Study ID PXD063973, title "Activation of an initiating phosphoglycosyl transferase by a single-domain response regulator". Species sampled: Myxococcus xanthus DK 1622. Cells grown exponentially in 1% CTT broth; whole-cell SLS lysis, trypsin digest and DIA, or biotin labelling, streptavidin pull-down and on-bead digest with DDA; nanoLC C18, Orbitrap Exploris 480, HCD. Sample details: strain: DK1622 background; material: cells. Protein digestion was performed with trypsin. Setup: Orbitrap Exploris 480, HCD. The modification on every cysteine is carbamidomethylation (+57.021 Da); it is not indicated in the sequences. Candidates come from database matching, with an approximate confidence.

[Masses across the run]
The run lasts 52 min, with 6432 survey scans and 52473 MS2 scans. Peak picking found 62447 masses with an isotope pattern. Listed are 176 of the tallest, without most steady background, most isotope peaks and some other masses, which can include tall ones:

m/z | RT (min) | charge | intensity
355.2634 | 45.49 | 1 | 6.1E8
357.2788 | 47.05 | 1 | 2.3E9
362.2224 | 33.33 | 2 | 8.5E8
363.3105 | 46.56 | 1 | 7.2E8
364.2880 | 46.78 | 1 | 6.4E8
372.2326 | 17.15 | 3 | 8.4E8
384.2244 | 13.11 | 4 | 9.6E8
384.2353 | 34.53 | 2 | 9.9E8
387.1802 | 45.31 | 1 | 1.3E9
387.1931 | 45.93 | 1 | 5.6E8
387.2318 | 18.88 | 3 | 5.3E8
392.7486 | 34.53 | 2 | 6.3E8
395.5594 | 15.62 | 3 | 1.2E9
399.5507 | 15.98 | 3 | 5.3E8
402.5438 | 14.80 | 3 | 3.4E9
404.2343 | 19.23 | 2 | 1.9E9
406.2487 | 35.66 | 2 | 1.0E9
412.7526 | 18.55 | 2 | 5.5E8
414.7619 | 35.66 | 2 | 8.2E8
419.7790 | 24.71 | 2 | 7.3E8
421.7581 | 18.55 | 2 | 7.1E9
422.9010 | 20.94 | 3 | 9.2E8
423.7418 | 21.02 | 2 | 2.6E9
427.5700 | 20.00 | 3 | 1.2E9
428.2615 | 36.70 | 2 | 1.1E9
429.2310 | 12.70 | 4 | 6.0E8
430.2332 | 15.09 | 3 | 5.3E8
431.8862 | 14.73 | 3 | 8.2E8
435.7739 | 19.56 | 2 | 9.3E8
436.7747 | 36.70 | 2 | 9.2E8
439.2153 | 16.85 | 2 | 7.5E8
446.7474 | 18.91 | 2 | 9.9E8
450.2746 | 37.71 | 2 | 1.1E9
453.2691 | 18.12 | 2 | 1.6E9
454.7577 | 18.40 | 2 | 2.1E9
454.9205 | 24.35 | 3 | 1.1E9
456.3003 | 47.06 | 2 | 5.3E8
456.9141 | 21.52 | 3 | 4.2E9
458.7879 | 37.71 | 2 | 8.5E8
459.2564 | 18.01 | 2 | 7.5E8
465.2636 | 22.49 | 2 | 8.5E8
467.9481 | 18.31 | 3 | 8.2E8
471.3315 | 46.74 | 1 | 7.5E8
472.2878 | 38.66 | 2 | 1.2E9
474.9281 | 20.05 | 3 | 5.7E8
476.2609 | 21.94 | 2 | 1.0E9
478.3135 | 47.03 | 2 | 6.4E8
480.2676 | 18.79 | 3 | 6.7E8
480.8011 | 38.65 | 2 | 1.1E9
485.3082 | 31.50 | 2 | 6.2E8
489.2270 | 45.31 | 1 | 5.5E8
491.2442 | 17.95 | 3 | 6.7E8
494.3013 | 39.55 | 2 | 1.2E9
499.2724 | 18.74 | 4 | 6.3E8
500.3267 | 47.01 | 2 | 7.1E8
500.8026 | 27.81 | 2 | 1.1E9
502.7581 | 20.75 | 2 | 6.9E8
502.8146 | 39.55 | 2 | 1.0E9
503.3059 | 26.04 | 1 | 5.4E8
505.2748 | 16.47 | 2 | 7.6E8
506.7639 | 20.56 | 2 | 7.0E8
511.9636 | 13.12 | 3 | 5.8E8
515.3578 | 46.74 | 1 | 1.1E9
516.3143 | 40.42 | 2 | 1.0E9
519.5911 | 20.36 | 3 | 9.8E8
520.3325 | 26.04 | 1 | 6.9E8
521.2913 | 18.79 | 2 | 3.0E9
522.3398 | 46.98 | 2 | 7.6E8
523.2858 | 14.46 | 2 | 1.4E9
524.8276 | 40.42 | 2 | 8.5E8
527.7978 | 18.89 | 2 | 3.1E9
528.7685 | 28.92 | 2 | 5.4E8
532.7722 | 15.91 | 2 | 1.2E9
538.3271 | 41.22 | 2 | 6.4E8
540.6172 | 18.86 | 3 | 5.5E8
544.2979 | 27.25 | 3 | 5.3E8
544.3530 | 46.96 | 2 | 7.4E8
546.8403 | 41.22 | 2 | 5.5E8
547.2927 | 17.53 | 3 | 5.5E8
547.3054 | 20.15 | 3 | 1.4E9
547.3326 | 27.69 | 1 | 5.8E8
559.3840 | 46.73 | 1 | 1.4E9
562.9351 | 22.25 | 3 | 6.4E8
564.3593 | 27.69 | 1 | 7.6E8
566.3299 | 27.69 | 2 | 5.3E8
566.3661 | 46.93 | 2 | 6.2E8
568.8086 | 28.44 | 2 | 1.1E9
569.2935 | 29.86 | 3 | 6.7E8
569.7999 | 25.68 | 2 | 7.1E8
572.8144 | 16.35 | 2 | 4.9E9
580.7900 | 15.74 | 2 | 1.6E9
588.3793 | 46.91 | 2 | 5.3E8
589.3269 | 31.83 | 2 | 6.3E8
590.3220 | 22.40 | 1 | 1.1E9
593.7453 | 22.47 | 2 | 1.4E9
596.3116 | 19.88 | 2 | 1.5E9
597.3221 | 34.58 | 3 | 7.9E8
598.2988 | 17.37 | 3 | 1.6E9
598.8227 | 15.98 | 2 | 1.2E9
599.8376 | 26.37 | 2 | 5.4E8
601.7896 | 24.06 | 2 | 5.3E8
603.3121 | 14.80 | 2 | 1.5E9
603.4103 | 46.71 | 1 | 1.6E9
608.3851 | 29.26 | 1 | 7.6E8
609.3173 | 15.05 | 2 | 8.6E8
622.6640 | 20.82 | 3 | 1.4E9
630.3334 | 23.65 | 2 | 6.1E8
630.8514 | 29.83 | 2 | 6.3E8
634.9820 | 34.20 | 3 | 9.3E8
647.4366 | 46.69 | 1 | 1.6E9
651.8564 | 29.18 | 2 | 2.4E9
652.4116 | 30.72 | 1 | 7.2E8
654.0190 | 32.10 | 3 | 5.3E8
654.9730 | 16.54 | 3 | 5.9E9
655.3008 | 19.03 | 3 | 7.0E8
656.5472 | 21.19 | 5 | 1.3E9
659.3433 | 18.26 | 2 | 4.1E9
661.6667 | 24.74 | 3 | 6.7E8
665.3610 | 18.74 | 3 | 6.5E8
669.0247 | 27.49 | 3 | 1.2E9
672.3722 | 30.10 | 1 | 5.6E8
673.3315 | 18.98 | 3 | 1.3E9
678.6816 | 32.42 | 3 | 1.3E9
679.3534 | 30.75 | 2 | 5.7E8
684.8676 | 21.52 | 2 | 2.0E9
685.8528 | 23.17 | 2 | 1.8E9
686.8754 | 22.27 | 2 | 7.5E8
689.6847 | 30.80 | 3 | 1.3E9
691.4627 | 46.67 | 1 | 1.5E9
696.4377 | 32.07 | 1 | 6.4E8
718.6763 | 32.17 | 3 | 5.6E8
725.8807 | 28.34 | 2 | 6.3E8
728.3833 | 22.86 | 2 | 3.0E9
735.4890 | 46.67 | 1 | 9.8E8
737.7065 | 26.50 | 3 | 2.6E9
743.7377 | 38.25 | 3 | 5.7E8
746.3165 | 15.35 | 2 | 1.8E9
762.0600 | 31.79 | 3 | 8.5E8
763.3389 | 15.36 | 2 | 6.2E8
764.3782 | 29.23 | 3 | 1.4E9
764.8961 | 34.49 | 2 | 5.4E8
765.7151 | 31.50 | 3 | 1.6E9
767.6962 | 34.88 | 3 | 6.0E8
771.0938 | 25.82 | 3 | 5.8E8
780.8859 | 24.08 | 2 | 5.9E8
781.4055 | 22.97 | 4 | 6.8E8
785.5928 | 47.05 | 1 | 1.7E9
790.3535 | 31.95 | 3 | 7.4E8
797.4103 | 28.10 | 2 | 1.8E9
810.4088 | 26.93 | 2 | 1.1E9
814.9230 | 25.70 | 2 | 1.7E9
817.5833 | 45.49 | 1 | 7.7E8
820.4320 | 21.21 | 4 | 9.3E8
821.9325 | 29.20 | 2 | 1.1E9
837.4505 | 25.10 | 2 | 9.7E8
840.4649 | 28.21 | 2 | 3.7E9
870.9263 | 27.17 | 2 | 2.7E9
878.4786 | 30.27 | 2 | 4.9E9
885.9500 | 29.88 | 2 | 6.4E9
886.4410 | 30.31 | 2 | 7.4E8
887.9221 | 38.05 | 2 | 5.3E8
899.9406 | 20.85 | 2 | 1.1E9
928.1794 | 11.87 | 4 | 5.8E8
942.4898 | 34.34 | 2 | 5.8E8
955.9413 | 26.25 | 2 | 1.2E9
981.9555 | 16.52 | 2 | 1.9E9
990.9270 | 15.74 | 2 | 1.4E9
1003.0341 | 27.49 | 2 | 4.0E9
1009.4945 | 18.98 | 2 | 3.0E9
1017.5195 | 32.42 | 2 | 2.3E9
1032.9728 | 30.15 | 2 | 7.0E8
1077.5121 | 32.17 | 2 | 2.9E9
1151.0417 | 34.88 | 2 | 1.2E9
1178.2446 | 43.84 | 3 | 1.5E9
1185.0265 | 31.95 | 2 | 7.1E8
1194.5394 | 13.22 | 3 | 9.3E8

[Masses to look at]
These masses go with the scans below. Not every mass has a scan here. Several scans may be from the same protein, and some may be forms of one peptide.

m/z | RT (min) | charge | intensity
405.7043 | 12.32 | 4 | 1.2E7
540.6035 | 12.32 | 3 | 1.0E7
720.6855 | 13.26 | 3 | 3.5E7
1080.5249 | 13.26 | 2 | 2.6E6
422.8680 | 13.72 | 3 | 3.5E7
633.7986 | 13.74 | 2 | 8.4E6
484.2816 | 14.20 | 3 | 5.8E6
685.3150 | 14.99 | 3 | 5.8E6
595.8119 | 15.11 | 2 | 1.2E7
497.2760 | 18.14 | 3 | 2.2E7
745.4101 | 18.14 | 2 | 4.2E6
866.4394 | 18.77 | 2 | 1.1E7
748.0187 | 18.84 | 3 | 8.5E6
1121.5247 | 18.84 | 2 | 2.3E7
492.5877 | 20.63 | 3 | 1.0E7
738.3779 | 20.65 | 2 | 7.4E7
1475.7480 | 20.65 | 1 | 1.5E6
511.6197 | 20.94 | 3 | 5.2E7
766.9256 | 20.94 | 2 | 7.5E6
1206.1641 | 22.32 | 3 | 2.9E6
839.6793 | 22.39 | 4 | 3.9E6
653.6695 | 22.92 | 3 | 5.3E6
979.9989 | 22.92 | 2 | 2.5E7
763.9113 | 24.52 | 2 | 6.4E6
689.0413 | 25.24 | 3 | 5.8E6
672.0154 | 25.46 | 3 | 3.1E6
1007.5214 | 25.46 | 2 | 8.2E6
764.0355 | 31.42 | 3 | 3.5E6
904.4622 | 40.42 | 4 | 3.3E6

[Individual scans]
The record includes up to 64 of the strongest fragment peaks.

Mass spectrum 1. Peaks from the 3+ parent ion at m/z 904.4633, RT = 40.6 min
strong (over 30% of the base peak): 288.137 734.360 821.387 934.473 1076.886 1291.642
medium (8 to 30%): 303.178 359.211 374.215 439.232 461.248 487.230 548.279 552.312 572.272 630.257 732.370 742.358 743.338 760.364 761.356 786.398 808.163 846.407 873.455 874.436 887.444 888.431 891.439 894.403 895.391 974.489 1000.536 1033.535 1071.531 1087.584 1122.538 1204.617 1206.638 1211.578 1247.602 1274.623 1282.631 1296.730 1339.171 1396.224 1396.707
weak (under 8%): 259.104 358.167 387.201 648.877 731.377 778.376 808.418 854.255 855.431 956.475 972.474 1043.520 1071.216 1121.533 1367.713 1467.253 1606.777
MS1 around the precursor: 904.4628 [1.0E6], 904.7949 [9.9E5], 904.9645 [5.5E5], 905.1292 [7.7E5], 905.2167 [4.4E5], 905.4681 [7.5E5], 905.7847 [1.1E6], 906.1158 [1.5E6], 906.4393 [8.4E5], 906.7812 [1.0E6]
Top candidate: STFNNTIITITDVSGNVISWSSAGAR
Confidence in the match: high
Protein: Small ribosomal subunit protein uS11 (rpsK, Q1D750)
Fragment matches: {"303.178": "y3", "374.215": "y4", "461.248": "y5", "548.279": "y6", "734.360": "y7", "821.387": "y8", "934.473": "y9", "1033.535": "y10", "1204.617": "y12", "1291.642": "y13", "1606.777": "y16", "778.376": "b7", "1206.638": "b11", "1274.623": "y13-NH3", "760.364": "b7-H2O", "761.356": "b7-NH3", "873.455": "b8-H2O", "874.436": "b8-NH3", "974.489": "b9-H2O", "1087.584": "b10-H2O", "259.104": "internal SGN", "387.201": "internal ISW"}

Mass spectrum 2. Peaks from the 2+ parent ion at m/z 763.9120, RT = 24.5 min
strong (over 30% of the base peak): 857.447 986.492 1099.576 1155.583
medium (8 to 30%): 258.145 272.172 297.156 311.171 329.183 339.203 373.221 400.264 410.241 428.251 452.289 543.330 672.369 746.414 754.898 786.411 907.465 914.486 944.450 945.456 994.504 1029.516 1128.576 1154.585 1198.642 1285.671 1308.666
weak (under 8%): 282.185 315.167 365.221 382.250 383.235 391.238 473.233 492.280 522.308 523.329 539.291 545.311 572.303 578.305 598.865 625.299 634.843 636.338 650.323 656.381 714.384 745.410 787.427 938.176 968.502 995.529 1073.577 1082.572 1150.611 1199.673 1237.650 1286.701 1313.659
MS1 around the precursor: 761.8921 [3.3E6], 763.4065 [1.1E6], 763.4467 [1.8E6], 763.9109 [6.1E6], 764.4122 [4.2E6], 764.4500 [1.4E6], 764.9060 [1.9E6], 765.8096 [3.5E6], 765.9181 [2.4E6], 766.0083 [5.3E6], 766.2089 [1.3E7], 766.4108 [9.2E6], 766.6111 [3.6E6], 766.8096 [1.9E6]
Top candidate: LGASVLEANEGLTPR
Confidence in the match: high
Protein: Peptidase, M50 family (MXAN_6305, Q1CYU3)
Fragment matches: {"272.172": "y2", "373.221": "y3", "543.330": "y5", "672.369": "y6", "786.411": "y7", "857.447": "y8", "986.492": "y9", "1099.576": "y10", "1198.642": "y11", "1285.671": "y12", "329.183": "b4", "428.251": "b5", "311.171": "b4-H2O", "410.241": "b5-H2O", "523.329": "b6-H2O", "1237.650": "b13-H2O", "258.145": "internal ASV", "315.167": "internal GASV"}
Apparently also in the isolation window: LTGQVDPEEADLLK [z=2] - y8 914.486, y9 1029.516, y10 1128.576, y12 1313.659

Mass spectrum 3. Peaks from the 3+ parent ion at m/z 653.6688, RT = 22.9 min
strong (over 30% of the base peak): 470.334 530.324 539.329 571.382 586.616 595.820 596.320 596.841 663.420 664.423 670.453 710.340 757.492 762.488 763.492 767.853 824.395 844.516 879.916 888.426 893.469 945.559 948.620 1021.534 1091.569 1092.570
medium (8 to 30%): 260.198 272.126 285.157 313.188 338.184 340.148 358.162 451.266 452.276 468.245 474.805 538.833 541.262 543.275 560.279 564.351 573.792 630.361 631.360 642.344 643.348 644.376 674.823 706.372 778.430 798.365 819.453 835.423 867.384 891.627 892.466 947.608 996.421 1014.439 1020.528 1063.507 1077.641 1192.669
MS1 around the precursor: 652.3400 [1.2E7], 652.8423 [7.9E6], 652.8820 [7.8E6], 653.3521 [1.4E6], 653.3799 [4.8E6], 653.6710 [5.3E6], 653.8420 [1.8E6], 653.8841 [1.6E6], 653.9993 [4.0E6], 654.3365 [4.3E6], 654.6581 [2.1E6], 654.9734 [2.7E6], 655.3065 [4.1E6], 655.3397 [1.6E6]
Top candidate: SPSPVGADSSETSSVTPIIK
Confidence in the match: high
Protein: Glycosyl transferase, group 1 (MXAN_2992, Q1D822)
Fragment matches: {"260.198": "y2", "470.334": "y4", "571.382": "y5", "670.453": "y6", "757.492": "y7", "844.516": "y8", "945.559": "y9", "272.126": "b3", "468.245": "b5", "798.365": "b9", "1014.439": "b11", "867.384": "b10-H2O", "996.421": "b11-H2O"}
Apparently also in the isolation window: IDEGKVVLLYR [z=2] - y2 338.184, b3 358.162, y3 451.266, b5 543.275, y4 564.351, b6 642.344, y5 663.420, y6 762.488, y8 947.608

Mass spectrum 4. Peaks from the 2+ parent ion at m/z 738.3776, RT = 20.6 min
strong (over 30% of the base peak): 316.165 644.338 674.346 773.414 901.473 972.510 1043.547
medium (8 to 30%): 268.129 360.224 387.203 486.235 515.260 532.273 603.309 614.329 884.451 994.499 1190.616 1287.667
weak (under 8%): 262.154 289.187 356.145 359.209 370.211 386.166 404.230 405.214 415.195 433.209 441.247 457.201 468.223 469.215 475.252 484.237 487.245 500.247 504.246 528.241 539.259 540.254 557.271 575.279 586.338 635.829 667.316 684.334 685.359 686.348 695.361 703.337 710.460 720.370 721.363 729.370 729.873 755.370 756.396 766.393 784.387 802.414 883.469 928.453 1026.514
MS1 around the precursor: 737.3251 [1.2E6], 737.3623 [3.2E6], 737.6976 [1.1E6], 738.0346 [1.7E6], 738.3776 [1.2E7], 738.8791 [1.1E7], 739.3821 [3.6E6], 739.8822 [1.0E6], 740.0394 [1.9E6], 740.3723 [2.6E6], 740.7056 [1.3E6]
Top candidate: STPFAAQVAAGDAAAK
Confidence in the match: high
Protein: Small ribosomal subunit protein uS11 (rpsK, Q1D750)
Fragment matches: {"289.187": "y3", "360.224": "y4", "475.252": "y5", "532.273": "y6", "603.309": "y7", "674.346": "y8", "773.414": "y9", "901.473": "y10", "972.510": "y11", "1043.547": "y12", "1190.616": "y13", "1287.667": "y14", "644.338": "y14++", "433.209": "b4", "504.246": "b5", "575.279": "b6", "703.337": "b7", "802.414": "b8", "883.469": "y10-H2O", "884.451": "y10-NH3", "1026.514": "y12-NH3", "635.829": "y14-NH3++", "686.348": "y15-NH3++", "268.129": "b3-H2O", "415.195": "b4-H2O", "486.235": "b5-H2O", "557.271": "b6-H2O", "405.214": "a4", "729.370": "precursor-H2O++", "316.165": "internal PFA", "370.211": "internal AAQV", "387.203": "internal PFAA", "515.260": "internal PFAAQ", "614.329": "internal PFAAQV", "729.873": "precursor-H2O++ isotope"}

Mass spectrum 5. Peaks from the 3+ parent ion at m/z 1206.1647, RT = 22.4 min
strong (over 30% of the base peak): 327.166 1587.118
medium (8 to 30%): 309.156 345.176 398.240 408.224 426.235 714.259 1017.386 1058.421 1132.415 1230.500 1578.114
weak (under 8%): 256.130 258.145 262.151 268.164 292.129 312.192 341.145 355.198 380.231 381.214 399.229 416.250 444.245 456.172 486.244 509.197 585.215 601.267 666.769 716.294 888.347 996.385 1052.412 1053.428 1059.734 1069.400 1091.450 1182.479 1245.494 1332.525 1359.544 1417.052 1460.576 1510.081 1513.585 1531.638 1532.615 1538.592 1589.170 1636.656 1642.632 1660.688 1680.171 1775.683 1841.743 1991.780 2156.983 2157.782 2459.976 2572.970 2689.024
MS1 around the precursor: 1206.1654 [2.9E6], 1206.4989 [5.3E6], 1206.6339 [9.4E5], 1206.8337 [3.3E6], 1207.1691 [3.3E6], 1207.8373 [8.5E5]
Top candidate: ASVSVPGGEDEEPEEISEDEAQSIDEGDDDSHSR
Confidence in the match: high
Protein: Glycosyl transferase, group 1 (MXAN_2992, Q1D822)
Fragment matches: {"262.151": "y2", "486.244": "y4", "601.267": "y5", "716.294": "y6", "888.347": "y8", "1017.386": "y9", "509.197": "y9++", "1132.415": "y10", "1245.494": "y11", "1332.525": "y12", "666.769": "y12++", "1460.576": "y13", "1531.638": "y14", "1660.688": "y15", "1775.683": "y16", "1991.780": "y18", "996.385": "y18++", "2459.976": "y22", "1230.500": "y22++", "1359.544": "y24++", "1417.052": "y25++", "1510.081": "y27++", "1538.592": "y28++", "1587.118": "y29++", "1636.656": "y30++", "1680.171": "y31++", "1182.479": "y33+++", "258.145": "b3", "345.176": "b4", "444.245": "b5", "292.129": "y5-H2O++", "1578.114": "y29-H2O++", "327.166": "b4-H2O", "426.235": "b5-H2O", "416.250": "a5", "341.145": "internal PGGE", "456.172": "internal PGGED", "585.215": "internal PGGEDE"}

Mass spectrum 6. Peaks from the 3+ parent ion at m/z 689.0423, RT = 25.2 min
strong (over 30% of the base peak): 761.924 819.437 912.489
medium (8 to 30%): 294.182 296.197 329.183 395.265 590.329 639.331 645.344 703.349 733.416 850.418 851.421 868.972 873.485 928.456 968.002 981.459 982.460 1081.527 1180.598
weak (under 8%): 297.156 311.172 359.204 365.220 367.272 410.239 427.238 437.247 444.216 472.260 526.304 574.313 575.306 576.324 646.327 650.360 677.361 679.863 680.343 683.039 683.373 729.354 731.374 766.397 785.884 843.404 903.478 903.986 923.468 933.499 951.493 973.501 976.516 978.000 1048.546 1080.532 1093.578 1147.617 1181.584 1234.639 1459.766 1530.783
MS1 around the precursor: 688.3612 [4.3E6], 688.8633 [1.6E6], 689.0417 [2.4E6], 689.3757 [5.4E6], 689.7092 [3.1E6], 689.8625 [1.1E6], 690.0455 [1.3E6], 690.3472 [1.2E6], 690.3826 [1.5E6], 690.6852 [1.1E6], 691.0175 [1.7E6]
Top candidate: LQSVDGPPRLEPVSPQAFK
Confidence in the match: high
Protein: Glycosyl transferase, group 1 (MXAN_2992, Q1D822)
Fragment matches: {"294.182": "y2", "365.220": "y3", "590.329": "y5", "677.361": "y6", "873.485": "y8", "437.247": "y8++", "733.416": "y13++", "761.924": "y14++", "819.437": "y15++", "868.972": "y16++", "912.489": "y17++", "976.516": "y18++", "329.183": "b3", "645.344": "b12++", "903.478": "y17-H2O++", "968.002": "y18-NH3++", "311.172": "b3-H2O", "410.239": "b4-H2O", "951.493": "b18-NH3++", "683.039": "precursor-H2O+++", "683.373": "precursor-NH3+++", "297.156": "internal PQA", "903.986": "y17-H2O++ isotope"}

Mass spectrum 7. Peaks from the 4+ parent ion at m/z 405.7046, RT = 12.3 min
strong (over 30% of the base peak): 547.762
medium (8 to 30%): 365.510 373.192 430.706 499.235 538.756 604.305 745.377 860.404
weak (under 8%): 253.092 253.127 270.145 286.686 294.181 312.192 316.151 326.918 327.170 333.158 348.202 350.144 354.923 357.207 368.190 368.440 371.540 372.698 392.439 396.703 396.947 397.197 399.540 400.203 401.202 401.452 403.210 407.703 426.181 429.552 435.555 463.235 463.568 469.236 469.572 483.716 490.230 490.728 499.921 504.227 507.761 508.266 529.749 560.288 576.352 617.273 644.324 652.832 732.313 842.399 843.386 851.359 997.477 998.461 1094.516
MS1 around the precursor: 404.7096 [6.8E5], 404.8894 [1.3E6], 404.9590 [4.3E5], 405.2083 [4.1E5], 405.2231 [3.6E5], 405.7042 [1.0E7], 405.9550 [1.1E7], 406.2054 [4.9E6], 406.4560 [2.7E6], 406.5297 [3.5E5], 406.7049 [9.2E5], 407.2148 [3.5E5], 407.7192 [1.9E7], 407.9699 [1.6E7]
Top candidate: DVTPIPHN[Deamidated]GCRQPK
Confidence in the match: high
Protein: Small ribosomal subunit protein uS11 (rpsK, Q1D750)
Fragment matches: {"745.377": "y6", "373.192": "y6++", "860.404": "y7", "430.706": "y7++", "499.235": "y8++", "333.158": "y8+++", "1094.516": "y9", "547.762": "y9++", "365.510": "y9+++", "604.305": "y10++", "652.832": "y11++", "435.555": "y11+++", "326.918": "y11++++", "469.236": "y12+++", "316.151": "b3", "843.386": "y7-NH3", "401.202": "precursor-H2O++++", "401.452": "precursor-NH3++++", "253.092": "internal HN[Deamidated]", "294.181": "internal TPI-H2O", "312.192": "internal TPI", "348.202": "internal IPH", "350.144": "internal PHN[Deamidated]", "327.170": "y11++++ isotope", "469.572": "y12+++ isotope"}

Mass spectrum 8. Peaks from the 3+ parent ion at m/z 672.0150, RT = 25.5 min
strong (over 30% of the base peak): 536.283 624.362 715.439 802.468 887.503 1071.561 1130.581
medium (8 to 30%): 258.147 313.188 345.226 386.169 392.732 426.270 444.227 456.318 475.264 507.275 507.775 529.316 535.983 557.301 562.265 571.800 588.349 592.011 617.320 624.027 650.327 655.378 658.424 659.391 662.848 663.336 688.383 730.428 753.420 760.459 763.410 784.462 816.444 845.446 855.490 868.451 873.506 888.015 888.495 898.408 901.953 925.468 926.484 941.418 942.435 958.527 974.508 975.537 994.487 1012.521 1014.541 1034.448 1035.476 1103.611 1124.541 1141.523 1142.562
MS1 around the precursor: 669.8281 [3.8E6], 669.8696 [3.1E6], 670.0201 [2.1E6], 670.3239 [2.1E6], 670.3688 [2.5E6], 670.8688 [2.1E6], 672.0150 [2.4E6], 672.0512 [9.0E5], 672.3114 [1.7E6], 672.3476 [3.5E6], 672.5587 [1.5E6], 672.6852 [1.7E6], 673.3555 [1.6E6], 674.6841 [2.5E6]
Top candidate: LPSVLNEDGSEASGTTPIVK
Confidence in the match: fairly high
Protein: Glycosyl transferase, group 1 (MXAN_2992, Q1D822)
Fragment matches: {"456.318": "y4", "658.424": "y6", "715.439": "y7", "802.468": "y8", "873.506": "y9", "624.362": "b6", "753.420": "b7", "868.451": "b8", "925.468": "b9", "1141.523": "b11", "784.462": "y8-H2O", "392.732": "y8-H2O++", "855.490": "y9-H2O", "1071.561": "y11-H2O", "536.283": "y11-H2O++", "994.487": "b10-H2O"}

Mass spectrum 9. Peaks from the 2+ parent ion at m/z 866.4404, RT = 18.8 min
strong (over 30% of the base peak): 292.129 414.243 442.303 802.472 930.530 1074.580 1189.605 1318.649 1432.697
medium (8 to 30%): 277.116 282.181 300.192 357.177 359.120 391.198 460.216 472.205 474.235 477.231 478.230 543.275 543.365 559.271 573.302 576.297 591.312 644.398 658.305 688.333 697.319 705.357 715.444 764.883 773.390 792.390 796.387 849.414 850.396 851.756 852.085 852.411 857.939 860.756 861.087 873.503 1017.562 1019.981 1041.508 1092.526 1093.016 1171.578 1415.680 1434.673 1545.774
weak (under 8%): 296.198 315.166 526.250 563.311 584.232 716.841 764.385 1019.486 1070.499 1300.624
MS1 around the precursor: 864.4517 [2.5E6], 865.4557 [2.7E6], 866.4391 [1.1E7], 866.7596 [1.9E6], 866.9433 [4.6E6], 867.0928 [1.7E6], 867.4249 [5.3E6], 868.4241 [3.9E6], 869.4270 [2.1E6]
Top candidate: SVLNEDGSGASATTPVVK
Confidence in the match: high
Protein: Glycosyl transferase, group 1 (MXAN_2992, Q1D822)
Fragment matches: {"442.303": "y4", "644.398": "y6", "802.472": "y8", "873.503": "y9", "930.530": "y10", "1017.562": "y11", "1074.580": "y12", "1189.605": "y13", "1318.649": "y14", "1432.697": "y15", "716.841": "y15++", "1545.774": "y16", "773.390": "y16++", "300.192": "b3", "543.275": "b5", "658.305": "b6", "1300.624": "y14-H2O", "1415.680": "y15-NH3", "764.385": "y16-H2O++", "764.883": "y16-NH3++", "282.181": "b3-H2O", "526.250": "b5-NH3", "697.319": "b7-H2O", "857.939": "precursor-NH3++", "296.198": "internal PVV", "357.177": "internal LNE", "359.120": "internal NED", "472.205": "internal LNED"}

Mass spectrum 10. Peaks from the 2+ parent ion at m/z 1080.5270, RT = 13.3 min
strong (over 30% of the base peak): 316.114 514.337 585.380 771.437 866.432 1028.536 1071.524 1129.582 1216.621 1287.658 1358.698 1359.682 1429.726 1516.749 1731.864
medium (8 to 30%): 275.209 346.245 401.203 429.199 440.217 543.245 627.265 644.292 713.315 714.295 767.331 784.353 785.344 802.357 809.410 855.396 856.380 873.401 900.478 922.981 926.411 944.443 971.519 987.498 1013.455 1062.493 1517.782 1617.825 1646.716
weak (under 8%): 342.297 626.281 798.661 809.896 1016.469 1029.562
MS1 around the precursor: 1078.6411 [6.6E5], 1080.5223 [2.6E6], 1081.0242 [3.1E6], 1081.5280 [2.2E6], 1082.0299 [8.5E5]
Top candidate: ADEINTSAAASTGAEGEAPAAKK
Confidence in the match: high
Protein: Small ribosomal subunit protein uS11 (rpsK, Q1D750)
Fragment matches: {"275.209": "y2", "346.245": "y3", "514.337": "y5", "585.380": "y6", "771.437": "y8", "900.478": "y9", "971.519": "y10", "1028.536": "y11", "1129.582": "y12", "1216.621": "y13", "1287.658": "y14", "1358.698": "y15", "1429.726": "y16", "1516.749": "y17", "1617.825": "y18", "809.410": "y18++", "1731.864": "y19", "866.432": "y19++", "922.981": "y20++", "987.498": "y21++", "316.114": "b3", "429.199": "b4", "543.245": "b5", "644.292": "b6", "802.357": "b8", "873.401": "b9", "944.443": "b10", "1646.716": "b18", "626.281": "b6-H2O", "627.265": "b6-NH3", "713.315": "b7-H2O", "714.295": "b7-NH3", "784.353": "b8-H2O", "785.344": "b8-NH3", "855.396": "b9-H2O", "856.380": "b9-NH3", "926.411": "b10-H2O", "1013.455": "b11-H2O", "401.203": "a4", "1071.524": "precursor-H2O++"}

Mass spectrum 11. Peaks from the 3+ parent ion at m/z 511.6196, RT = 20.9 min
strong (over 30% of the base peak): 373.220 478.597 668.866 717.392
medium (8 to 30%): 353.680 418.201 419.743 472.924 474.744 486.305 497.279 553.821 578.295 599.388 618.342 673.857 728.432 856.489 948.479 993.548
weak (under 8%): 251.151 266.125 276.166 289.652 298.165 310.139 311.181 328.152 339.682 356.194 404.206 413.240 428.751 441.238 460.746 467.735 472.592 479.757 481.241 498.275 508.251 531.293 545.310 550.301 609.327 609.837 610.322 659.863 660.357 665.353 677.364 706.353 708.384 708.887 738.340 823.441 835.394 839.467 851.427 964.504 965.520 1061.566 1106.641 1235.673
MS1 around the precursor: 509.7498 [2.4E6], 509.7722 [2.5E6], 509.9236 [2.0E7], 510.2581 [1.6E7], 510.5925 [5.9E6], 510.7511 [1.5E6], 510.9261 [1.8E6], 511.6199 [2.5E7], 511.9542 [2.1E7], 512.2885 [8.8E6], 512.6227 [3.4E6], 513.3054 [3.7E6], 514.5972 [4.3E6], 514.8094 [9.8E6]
Top candidate: VPTELHQELIPTR
Confidence in the match: high
Protein: Glycosyl transferase, group 1 (MXAN_2992, Q1D822)
Fragment matches: {"276.166": "y2", "373.220": "y3", "486.305": "y4", "599.388": "y5", "728.432": "y6", "856.489": "y7", "428.751": "y7++", "993.548": "y8", "497.279": "y8++", "1106.641": "y9", "553.821": "y9++", "1235.673": "y10", "618.342": "y10++", "668.866": "y11++", "717.392": "y12++", "478.597": "y12+++", "677.364": "b6", "467.735": "b8++", "356.194": "y3-NH3", "839.467": "y7-NH3", "419.743": "y7-H2O++", "545.310": "y9-NH3++", "659.863": "y11-H2O++", "660.357": "y11-NH3++", "708.384": "y12-H2O++", "251.151": "internal LH", "266.125": "internal HQ", "310.139": "internal PTE-H2O", "328.152": "internal PTE", "441.238": "internal PTEL", "481.241": "internal TELH", "508.251": "internal ELHQ", "578.295": "internal PTELH", "706.353": "internal PTELHQ", "708.887": "y12-H2O++ isotope"}

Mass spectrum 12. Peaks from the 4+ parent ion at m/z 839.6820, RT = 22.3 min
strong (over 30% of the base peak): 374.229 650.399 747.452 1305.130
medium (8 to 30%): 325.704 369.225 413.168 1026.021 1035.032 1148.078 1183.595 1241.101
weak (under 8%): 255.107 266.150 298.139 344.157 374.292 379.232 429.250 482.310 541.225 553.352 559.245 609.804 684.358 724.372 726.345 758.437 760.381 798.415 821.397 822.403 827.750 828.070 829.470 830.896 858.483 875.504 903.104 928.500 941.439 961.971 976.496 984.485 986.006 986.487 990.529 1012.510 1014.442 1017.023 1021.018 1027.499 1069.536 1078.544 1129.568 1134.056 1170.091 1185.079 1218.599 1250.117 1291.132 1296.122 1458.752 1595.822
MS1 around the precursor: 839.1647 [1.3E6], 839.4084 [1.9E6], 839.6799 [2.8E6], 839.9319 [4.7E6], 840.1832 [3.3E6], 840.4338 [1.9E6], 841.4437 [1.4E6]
Top candidate: GGASANTPERPPPILHPSTSTPEADQPPALPPR
Confidence in the match: fairly high
Protein: Glycosyl transferase, group 1 (MXAN_2992, Q1D822)
Fragment matches: {"369.225": "y3", "482.310": "y4", "553.352": "y5", "650.399": "y6", "325.704": "y6++", "747.452": "y7", "374.229": "y7++", "875.504": "y8", "990.529": "y9", "344.157": "b5", "559.245": "b7", "941.439": "b10", "1458.752": "b15", "1595.822": "b16", "798.415": "b16++", "984.485": "b20++", "1035.032": "b21++", "1148.078": "b23++", "1183.595": "b24++", "1241.101": "b25++", "827.750": "b25+++", "1305.130": "b26++", "858.483": "y8-NH3", "255.107": "b4-H2O", "1026.021": "b21-H2O++", "1296.122": "b26-H2O++", "266.150": "internal PPA", "298.139": "internal PEA", "379.232": "internal PPAL", "413.168": "internal PEAD", "541.225": "internal PEADQ"}

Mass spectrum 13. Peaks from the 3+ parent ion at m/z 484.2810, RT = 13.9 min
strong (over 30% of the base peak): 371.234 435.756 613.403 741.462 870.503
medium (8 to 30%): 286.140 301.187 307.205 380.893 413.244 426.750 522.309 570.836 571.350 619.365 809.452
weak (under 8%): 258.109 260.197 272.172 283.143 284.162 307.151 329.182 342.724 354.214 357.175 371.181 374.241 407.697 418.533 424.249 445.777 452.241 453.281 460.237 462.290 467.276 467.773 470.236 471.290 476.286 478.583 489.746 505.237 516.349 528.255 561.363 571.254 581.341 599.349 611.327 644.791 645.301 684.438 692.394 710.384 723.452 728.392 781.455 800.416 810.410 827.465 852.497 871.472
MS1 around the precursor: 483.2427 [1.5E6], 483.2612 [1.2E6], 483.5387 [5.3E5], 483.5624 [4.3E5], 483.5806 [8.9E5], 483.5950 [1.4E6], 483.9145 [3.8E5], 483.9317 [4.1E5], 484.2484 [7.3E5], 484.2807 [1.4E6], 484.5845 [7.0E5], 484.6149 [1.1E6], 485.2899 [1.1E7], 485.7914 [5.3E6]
Top candidate: AAAPPPVPPQRPPR
Confidence in the match: medium
Protein: Glycosyl transferase, group 1 (MXAN_2992, Q1D822), if the peptide is right
Fragment matches: {"272.172": "y2", "424.249": "y7++", "522.309": "y9++", "570.836": "y10++", "619.365": "y11++", "413.244": "y11+++"}

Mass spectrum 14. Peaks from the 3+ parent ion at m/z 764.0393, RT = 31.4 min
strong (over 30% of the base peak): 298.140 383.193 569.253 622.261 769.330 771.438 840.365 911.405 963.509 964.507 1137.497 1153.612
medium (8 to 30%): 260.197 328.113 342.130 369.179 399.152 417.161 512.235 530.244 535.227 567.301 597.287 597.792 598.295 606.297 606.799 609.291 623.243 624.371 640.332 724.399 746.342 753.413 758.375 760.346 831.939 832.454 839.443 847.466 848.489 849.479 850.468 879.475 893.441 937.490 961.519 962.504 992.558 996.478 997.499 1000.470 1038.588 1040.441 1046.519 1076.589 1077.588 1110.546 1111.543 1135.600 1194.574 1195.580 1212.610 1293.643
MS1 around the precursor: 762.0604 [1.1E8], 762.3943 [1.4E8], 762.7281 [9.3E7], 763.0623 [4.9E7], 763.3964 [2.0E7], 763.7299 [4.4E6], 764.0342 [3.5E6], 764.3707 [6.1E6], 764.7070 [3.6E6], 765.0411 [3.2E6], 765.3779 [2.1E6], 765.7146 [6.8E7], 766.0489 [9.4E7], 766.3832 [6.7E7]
Top candidate: ESEALKLPGLDPEAAFSCAER
Confidence in the match: high
Protein: Peptidase, M50 family (MXAN_6305, Q1CYU3)
Fragment matches: {"535.227": "y4", "622.261": "y5", "769.330": "y6", "840.365": "y7", "911.405": "y8", "1040.441": "y9", "1137.497": "y10", "569.253": "y10++", "760.346": "y14++", "937.490": "y17++", "417.161": "b4", "530.244": "b5", "1038.588": "b10", "1153.612": "b11", "328.113": "b3-H2O", "399.152": "b4-H2O", "512.235": "b5-H2O", "640.332": "b6-H2O", "753.413": "b7-H2O", "850.468": "b8-H2O", "1135.600": "b11-H2O", "298.140": "internal PEA", "342.130": "internal DPE", "369.179": "internal PEAA", "383.193": "internal PGLD", "609.291": "internal PGLDPE"}

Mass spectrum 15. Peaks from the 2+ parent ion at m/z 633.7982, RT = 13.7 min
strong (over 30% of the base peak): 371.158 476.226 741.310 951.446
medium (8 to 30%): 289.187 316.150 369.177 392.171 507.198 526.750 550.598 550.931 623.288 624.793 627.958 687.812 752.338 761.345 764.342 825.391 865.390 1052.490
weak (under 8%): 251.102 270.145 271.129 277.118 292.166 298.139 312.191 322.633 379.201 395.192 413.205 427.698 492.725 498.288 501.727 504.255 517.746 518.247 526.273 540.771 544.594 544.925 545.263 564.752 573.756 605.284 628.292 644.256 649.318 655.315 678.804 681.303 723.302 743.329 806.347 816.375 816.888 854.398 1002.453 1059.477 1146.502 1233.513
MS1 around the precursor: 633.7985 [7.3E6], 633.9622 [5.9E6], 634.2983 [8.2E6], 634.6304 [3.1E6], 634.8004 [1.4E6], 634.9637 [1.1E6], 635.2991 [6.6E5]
Relative to scan 7, the neutral mass is about 353.21 Da lighter. The peaks in common include that scan's b3. Moved by the same mass, divided by the ion's charge: that scan's y6 to 392.171 (y3 here), y7 to 507.198 (y4 here), y8++ to 322.633 (y5++ here), y9 to 741.310 (y6 here), y9++ to 371.158 (y6++ here).
Top candidate: DVTPIPHN[Deamidated]GCR
Confidence in the match: high
Protein: Small ribosomal subunit protein uS11 (rpsK, Q1D750)
Fragment matches: {"392.171": "y3", "507.198": "y4", "644.256": "y5", "322.633": "y5++", "741.310": "y6", "371.158": "y6++", "854.398": "y7", "427.698": "y7++", "951.446": "y8", "476.226": "y8++", "1052.490": "y9", "526.750": "y9++", "316.150": "b3", "413.205": "b4", "517.746": "y9-H2O++", "298.139": "b3-H2O", "395.192": "b4-H2O", "624.793": "precursor-H2O++", "312.191": "internal TPI", "518.247": "y9-H2O++ isotope"}

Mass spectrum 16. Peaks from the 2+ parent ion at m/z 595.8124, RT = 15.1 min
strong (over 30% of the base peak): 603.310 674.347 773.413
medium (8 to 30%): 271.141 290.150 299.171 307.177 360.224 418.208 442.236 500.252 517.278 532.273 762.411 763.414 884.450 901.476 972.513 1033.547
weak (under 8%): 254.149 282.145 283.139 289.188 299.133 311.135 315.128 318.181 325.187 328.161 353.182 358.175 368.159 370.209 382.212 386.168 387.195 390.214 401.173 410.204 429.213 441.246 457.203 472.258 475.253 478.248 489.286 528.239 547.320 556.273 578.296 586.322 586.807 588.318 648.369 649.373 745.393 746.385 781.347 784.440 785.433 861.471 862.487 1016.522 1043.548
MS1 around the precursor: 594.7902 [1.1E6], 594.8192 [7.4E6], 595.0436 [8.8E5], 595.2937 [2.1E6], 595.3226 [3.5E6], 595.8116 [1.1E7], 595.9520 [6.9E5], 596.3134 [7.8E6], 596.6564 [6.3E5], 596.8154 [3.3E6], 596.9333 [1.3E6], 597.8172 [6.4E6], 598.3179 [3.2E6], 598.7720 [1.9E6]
Against scan 4, the neutral mass is about 285.13 Da lighter. The peaks in common include scan 4's y5, y6, y7, y8, y9, y10, y11 and y12. Shifted by that mass: that scan's b6 to 290.150 (b3 here), b7 to 418.208 (b4 here), b8 to 517.278 (b5 here).
Top candidate: FAAQVAAGDAAAK
Confidence in the match: high
Protein: Small ribosomal subunit protein uS11 (rpsK, Q1D750)
Fragment matches: {"289.188": "y3", "360.224": "y4", "475.253": "y5", "532.273": "y6", "603.310": "y7", "674.347": "y8", "773.413": "y9", "901.476": "y10", "972.513": "y11", "1043.548": "y12", "290.150": "b3", "418.208": "b4", "517.278": "b5", "588.318": "b6", "884.450": "y10-NH3", "442.236": "y10-H2O++", "478.248": "y11-NH3++", "500.252": "b5-NH3", "390.214": "a4", "489.286": "a5", "586.807": "precursor-H2O++", "271.141": "internal AAQ", "299.171": "internal AQV", "315.128": "internal AAGD", "370.209": "internal AAQV"}

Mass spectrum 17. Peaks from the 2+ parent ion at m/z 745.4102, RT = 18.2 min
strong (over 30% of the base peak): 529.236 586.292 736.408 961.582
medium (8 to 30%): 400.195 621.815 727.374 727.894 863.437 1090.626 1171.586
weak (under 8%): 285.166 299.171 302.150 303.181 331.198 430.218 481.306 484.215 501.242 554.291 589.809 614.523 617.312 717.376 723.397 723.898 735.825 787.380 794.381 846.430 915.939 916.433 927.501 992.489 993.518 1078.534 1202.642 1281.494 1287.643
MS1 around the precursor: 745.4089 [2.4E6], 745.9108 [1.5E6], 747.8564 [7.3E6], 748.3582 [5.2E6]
Top candidate: QRDEPPAPTPIIR
Confidence in the match: fairly high
Protein: Glycosyl transferase, group 1 (MXAN_2992, Q1D822)
Fragment matches: {"961.582": "y9", "1090.626": "y10", "285.166": "b2", "400.195": "b3", "529.236": "b4", "794.381": "b7", "992.489": "b9", "481.306": "y4-NH3", "501.242": "a4", "736.408": "precursor-H2O++"}

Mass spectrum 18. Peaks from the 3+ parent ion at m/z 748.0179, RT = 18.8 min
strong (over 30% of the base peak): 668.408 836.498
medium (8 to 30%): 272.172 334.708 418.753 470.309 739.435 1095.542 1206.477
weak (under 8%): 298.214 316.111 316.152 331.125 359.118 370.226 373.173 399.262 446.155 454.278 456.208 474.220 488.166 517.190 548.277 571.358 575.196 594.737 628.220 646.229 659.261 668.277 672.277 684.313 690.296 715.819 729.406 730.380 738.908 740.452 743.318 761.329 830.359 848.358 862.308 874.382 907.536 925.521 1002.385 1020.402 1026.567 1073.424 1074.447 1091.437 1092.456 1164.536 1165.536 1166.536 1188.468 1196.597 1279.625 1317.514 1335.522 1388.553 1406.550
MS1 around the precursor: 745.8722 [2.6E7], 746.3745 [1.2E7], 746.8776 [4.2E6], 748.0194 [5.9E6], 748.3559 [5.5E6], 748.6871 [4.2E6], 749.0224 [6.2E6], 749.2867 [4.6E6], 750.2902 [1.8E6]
Top candidate: TDVGTSEASGDADEAPAPTPVVR
Confidence in the match: high
Protein: Glycosyl transferase, group 1 (MXAN_2992, Q1D822)
Fragment matches: {"470.309": "y4", "571.358": "y5", "668.408": "y6", "334.708": "y6++", "739.435": "y7", "370.226": "y7++", "836.498": "y8", "418.753": "y8++", "907.536": "y9", "454.278": "y9++", "316.152": "b3", "373.173": "b4", "474.220": "b5", "690.296": "b7", "761.329": "b8", "848.358": "b9", "1020.402": "b11", "1091.437": "b12", "1206.477": "b13", "1335.522": "b14", "1406.550": "b15", "456.208": "b5-H2O", "672.277": "b7-H2O", "743.318": "b8-H2O", "830.359": "b9-H2O", "1002.385": "b11-H2O", "1073.424": "b12-H2O", "1188.468": "b13-H2O", "1317.514": "b14-H2O", "1388.553": "b15-H2O", "331.125": "internal ASGD", "359.118": "internal GDAD"}

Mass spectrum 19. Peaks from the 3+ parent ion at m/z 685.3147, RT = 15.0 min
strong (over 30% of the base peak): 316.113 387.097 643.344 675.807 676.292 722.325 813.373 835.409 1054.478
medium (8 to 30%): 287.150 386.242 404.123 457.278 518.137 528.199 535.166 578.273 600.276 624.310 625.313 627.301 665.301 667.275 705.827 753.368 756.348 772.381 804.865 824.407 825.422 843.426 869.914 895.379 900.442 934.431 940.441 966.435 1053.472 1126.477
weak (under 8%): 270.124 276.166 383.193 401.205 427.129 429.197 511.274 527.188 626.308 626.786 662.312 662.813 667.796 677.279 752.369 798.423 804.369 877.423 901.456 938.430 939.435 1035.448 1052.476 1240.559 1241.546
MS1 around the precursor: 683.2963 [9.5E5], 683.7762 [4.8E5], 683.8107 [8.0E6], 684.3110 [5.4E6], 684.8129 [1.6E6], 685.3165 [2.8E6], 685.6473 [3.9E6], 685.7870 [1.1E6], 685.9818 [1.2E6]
Top candidate: none found

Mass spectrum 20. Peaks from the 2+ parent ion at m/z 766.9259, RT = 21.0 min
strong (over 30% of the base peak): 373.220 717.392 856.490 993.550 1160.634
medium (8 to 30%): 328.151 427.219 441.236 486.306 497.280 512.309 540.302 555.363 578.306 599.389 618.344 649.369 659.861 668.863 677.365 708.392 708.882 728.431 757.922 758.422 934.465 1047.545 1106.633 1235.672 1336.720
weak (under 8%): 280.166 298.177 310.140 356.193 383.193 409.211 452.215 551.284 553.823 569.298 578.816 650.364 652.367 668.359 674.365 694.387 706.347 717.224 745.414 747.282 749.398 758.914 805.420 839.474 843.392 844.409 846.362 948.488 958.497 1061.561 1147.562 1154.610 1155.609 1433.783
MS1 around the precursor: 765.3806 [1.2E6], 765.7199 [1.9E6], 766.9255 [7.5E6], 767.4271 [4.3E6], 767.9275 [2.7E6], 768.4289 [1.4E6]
Same neutral mass as scan 11, at another charge and at about the same time. Recurring here: that scan's y8, y8++, y9, y9++, y10, y10++, y11++ and y12++.
Top candidate: VPTELHQELIPTR
Confidence in the match: high
Protein: Glycosyl transferase, group 1 (MXAN_2992, Q1D822)
Fragment matches: {"373.220": "y3", "486.306": "y4", "599.389": "y5", "728.431": "y6", "856.490": "y7", "993.550": "y8", "497.280": "y8++", "1106.633": "y9", "553.823": "y9++", "1235.672": "y10", "618.344": "y10++", "1336.720": "y11", "668.863": "y11++", "1433.783": "y12", "717.392": "y12++", "298.177": "b3", "427.219": "b4", "540.302": "b5", "677.365": "b6", "805.420": "b7", "934.465": "b8", "1047.545": "b9", "1160.634": "b10", "356.193": "y3-NH3", "839.474": "y7-NH3", "659.861": "y11-H2O++", "708.392": "y12-H2O++", "708.882": "y12-NH3++", "280.166": "b3-H2O", "409.211": "b4-H2O", "512.309": "a5", "649.369": "a6", "757.922": "precursor-H2O++", "758.422": "precursor-NH3++", "310.140": "internal PTE-H2O", "328.151": "internal PTE", "441.236": "internal PTEL"}

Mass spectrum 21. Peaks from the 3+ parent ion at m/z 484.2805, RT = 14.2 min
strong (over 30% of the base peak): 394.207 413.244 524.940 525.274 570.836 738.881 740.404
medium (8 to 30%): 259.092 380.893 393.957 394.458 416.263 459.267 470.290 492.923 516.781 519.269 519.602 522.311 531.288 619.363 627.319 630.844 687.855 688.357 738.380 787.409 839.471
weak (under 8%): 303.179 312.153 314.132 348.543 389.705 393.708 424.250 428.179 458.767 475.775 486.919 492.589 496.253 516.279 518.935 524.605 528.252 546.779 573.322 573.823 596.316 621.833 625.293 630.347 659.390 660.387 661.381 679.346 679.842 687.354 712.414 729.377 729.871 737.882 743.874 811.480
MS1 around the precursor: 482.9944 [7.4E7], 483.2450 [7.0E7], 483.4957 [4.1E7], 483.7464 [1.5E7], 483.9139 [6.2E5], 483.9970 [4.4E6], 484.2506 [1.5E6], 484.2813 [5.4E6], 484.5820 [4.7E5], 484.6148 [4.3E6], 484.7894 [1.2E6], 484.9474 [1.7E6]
Top candidate: AAAPPPVPPQRPPR
Confidence in the match: medium
Protein: Glycosyl transferase, group 1 (MXAN_2992, Q1D822), if the peptide is right
Fragment matches: {"424.250": "y7++", "522.311": "y9++", "570.836": "y10++", "619.363": "y11++", "413.244": "y11+++", "630.347": "b13-NH3++"}

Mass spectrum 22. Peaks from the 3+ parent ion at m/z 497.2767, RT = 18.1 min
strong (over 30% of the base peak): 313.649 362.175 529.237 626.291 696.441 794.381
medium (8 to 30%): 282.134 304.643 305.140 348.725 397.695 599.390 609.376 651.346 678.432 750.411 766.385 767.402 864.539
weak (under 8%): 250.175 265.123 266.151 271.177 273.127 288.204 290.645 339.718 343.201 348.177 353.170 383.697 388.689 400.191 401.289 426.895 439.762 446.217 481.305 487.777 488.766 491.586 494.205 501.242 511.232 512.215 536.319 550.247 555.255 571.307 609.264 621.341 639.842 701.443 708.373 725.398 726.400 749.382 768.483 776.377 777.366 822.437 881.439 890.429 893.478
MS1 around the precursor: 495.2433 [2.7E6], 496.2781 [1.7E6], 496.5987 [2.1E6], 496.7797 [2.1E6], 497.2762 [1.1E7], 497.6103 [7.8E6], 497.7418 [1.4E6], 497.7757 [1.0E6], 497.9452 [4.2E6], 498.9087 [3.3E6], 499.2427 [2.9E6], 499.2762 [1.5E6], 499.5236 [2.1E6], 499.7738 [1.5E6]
The same neutral mass as scan 17, at another charge and at about the same time. Recurring here: scan 17's b3, b4 and b7.
Top candidate: QRDEPPAPTPIIR
Confidence in the match: high
Protein: Glycosyl transferase, group 1 (MXAN_2992, Q1D822)
Fragment matches: {"288.204": "y2", "401.289": "y3", "599.390": "y5", "696.441": "y6", "348.725": "y6++", "864.539": "y8", "400.191": "b3", "529.237": "b4", "265.123": "b4++", "626.291": "b5", "313.649": "b5++", "362.175": "b6++", "794.381": "b7", "397.695": "b7++", "446.217": "b8++", "271.177": "y2-NH3", "678.432": "y6-H2O", "339.718": "y6-H2O++", "511.232": "b4-H2O", "512.215": "b4-NH3", "609.264": "b5-NH3", "304.643": "b5-H2O++", "353.170": "b6-H2O++", "776.377": "b7-H2O", "388.689": "b7-H2O++", "501.242": "a4", "766.385": "a7", "266.151": "internal PPA"}

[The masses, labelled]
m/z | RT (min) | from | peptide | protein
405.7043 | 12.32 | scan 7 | DVTPIPHN[Deamidated]GCRQPK | rpsK
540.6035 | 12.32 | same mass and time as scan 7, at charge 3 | DVTPIPHN[Deamidated]GCRQPK | rpsK
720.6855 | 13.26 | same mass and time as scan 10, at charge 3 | ADEINTSAAASTGAEGEAPAAKK | rpsK
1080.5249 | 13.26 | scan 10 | ADEINTSAAASTGAEGEAPAAKK | rpsK
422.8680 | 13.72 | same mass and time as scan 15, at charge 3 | DVTPIPHN[Deamidated]GCR | rpsK
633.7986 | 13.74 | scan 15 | DVTPIPHN[Deamidated]GCR | rpsK
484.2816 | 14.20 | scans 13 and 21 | AAAPPPVPPQRPPR (uncertain) | Glycosyl transferase, group 1 (Q1D822), if the peptide is right
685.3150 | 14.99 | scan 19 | unknown | -
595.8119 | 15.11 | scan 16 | FAAQVAAGDAAAK | rpsK
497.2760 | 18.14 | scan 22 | QRDEPPAPTPIIR | Glycosyl transferase, group 1 (Q1D822)
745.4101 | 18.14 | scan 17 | QRDEPPAPTPIIR | Glycosyl transferase, group 1 (Q1D822)
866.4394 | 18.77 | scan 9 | SVLNEDGSGASATTPVVK | Glycosyl transferase, group 1 (Q1D822)
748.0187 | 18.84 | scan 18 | TDVGTSEASGDADEAPAPTPVVR | Glycosyl transferase, group 1 (Q1D822)
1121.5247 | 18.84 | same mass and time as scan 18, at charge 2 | TDVGTSEASGDADEAPAPTPVVR | Glycosyl transferase, group 1 (Q1D822)
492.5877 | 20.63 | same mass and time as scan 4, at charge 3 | STPFAAQVAAGDAAAK | rpsK
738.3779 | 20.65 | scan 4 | STPFAAQVAAGDAAAK | rpsK
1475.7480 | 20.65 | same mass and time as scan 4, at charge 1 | STPFAAQVAAGDAAAK | rpsK
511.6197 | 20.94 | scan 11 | VPTELHQELIPTR | Glycosyl transferase, group 1 (Q1D822)
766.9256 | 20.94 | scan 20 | VPTELHQELIPTR | Glycosyl transferase, group 1 (Q1D822)
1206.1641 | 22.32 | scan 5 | ASVSVPGGEDEEPEEISEDEAQSIDEGDDDSHSR | Glycosyl transferase, group 1 (Q1D822)
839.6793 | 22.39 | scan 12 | GGASANTPERPPPILHPSTSTPEADQPPALPPR | Glycosyl transferase, group 1 (Q1D822)
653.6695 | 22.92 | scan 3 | SPSPVGADSSETSSVTPIIK | Glycosyl transferase, group 1 (Q1D822)
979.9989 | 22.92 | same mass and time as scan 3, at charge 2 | SPSPVGADSSETSSVTPIIK | Glycosyl transferase, group 1 (Q1D822)
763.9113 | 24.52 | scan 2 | LGASVLEANEGLTPR | Peptidase, M50 family (Q1CYU3)
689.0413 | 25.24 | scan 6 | LQSVDGPPRLEPVSPQAFK | Glycosyl transferase, group 1 (Q1D822)
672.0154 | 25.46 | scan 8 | LPSVLNEDGSEASGTTPIVK | Glycosyl transferase, group 1 (Q1D822)
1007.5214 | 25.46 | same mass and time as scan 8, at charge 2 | LPSVLNEDGSEASGTTPIVK | Glycosyl transferase, group 1 (Q1D822)
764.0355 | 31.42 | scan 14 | ESEALKLPGLDPEAAFSCAER | Peptidase, M50 family (Q1CYU3)
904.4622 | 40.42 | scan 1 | STFNNTIITITDVSGNVISWSSAGAR | rpsK

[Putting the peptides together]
- Scans 1, 4, 7, 10, 15 and 16: 6 peptides of Small ribosomal subunit protein uS11 (rpsK, Q1D750). These scans cover residues 2-24, 42-67, 75-90 and 129-142 of its 146 residues.
- Scans 2 and 14: 2 peptides of Peptidase, M50 family (MXAN_6305, Q1CYU3). These scans cover residues 269-283 and 365-385 of its 475 residues.
- Scans 3, 5, 6, 8, 9, 11, 12, 17, 18, 20 and 22: 9 peptides of Glycosyl transferase, group 1 (MXAN_2992, Q1D822). These scans cover residues 584-603, 613-630, 638-657, 665-687, 711-736, 815-847 and 862-914 of its 1030 residues. Scans 13 and 21 may belong here too.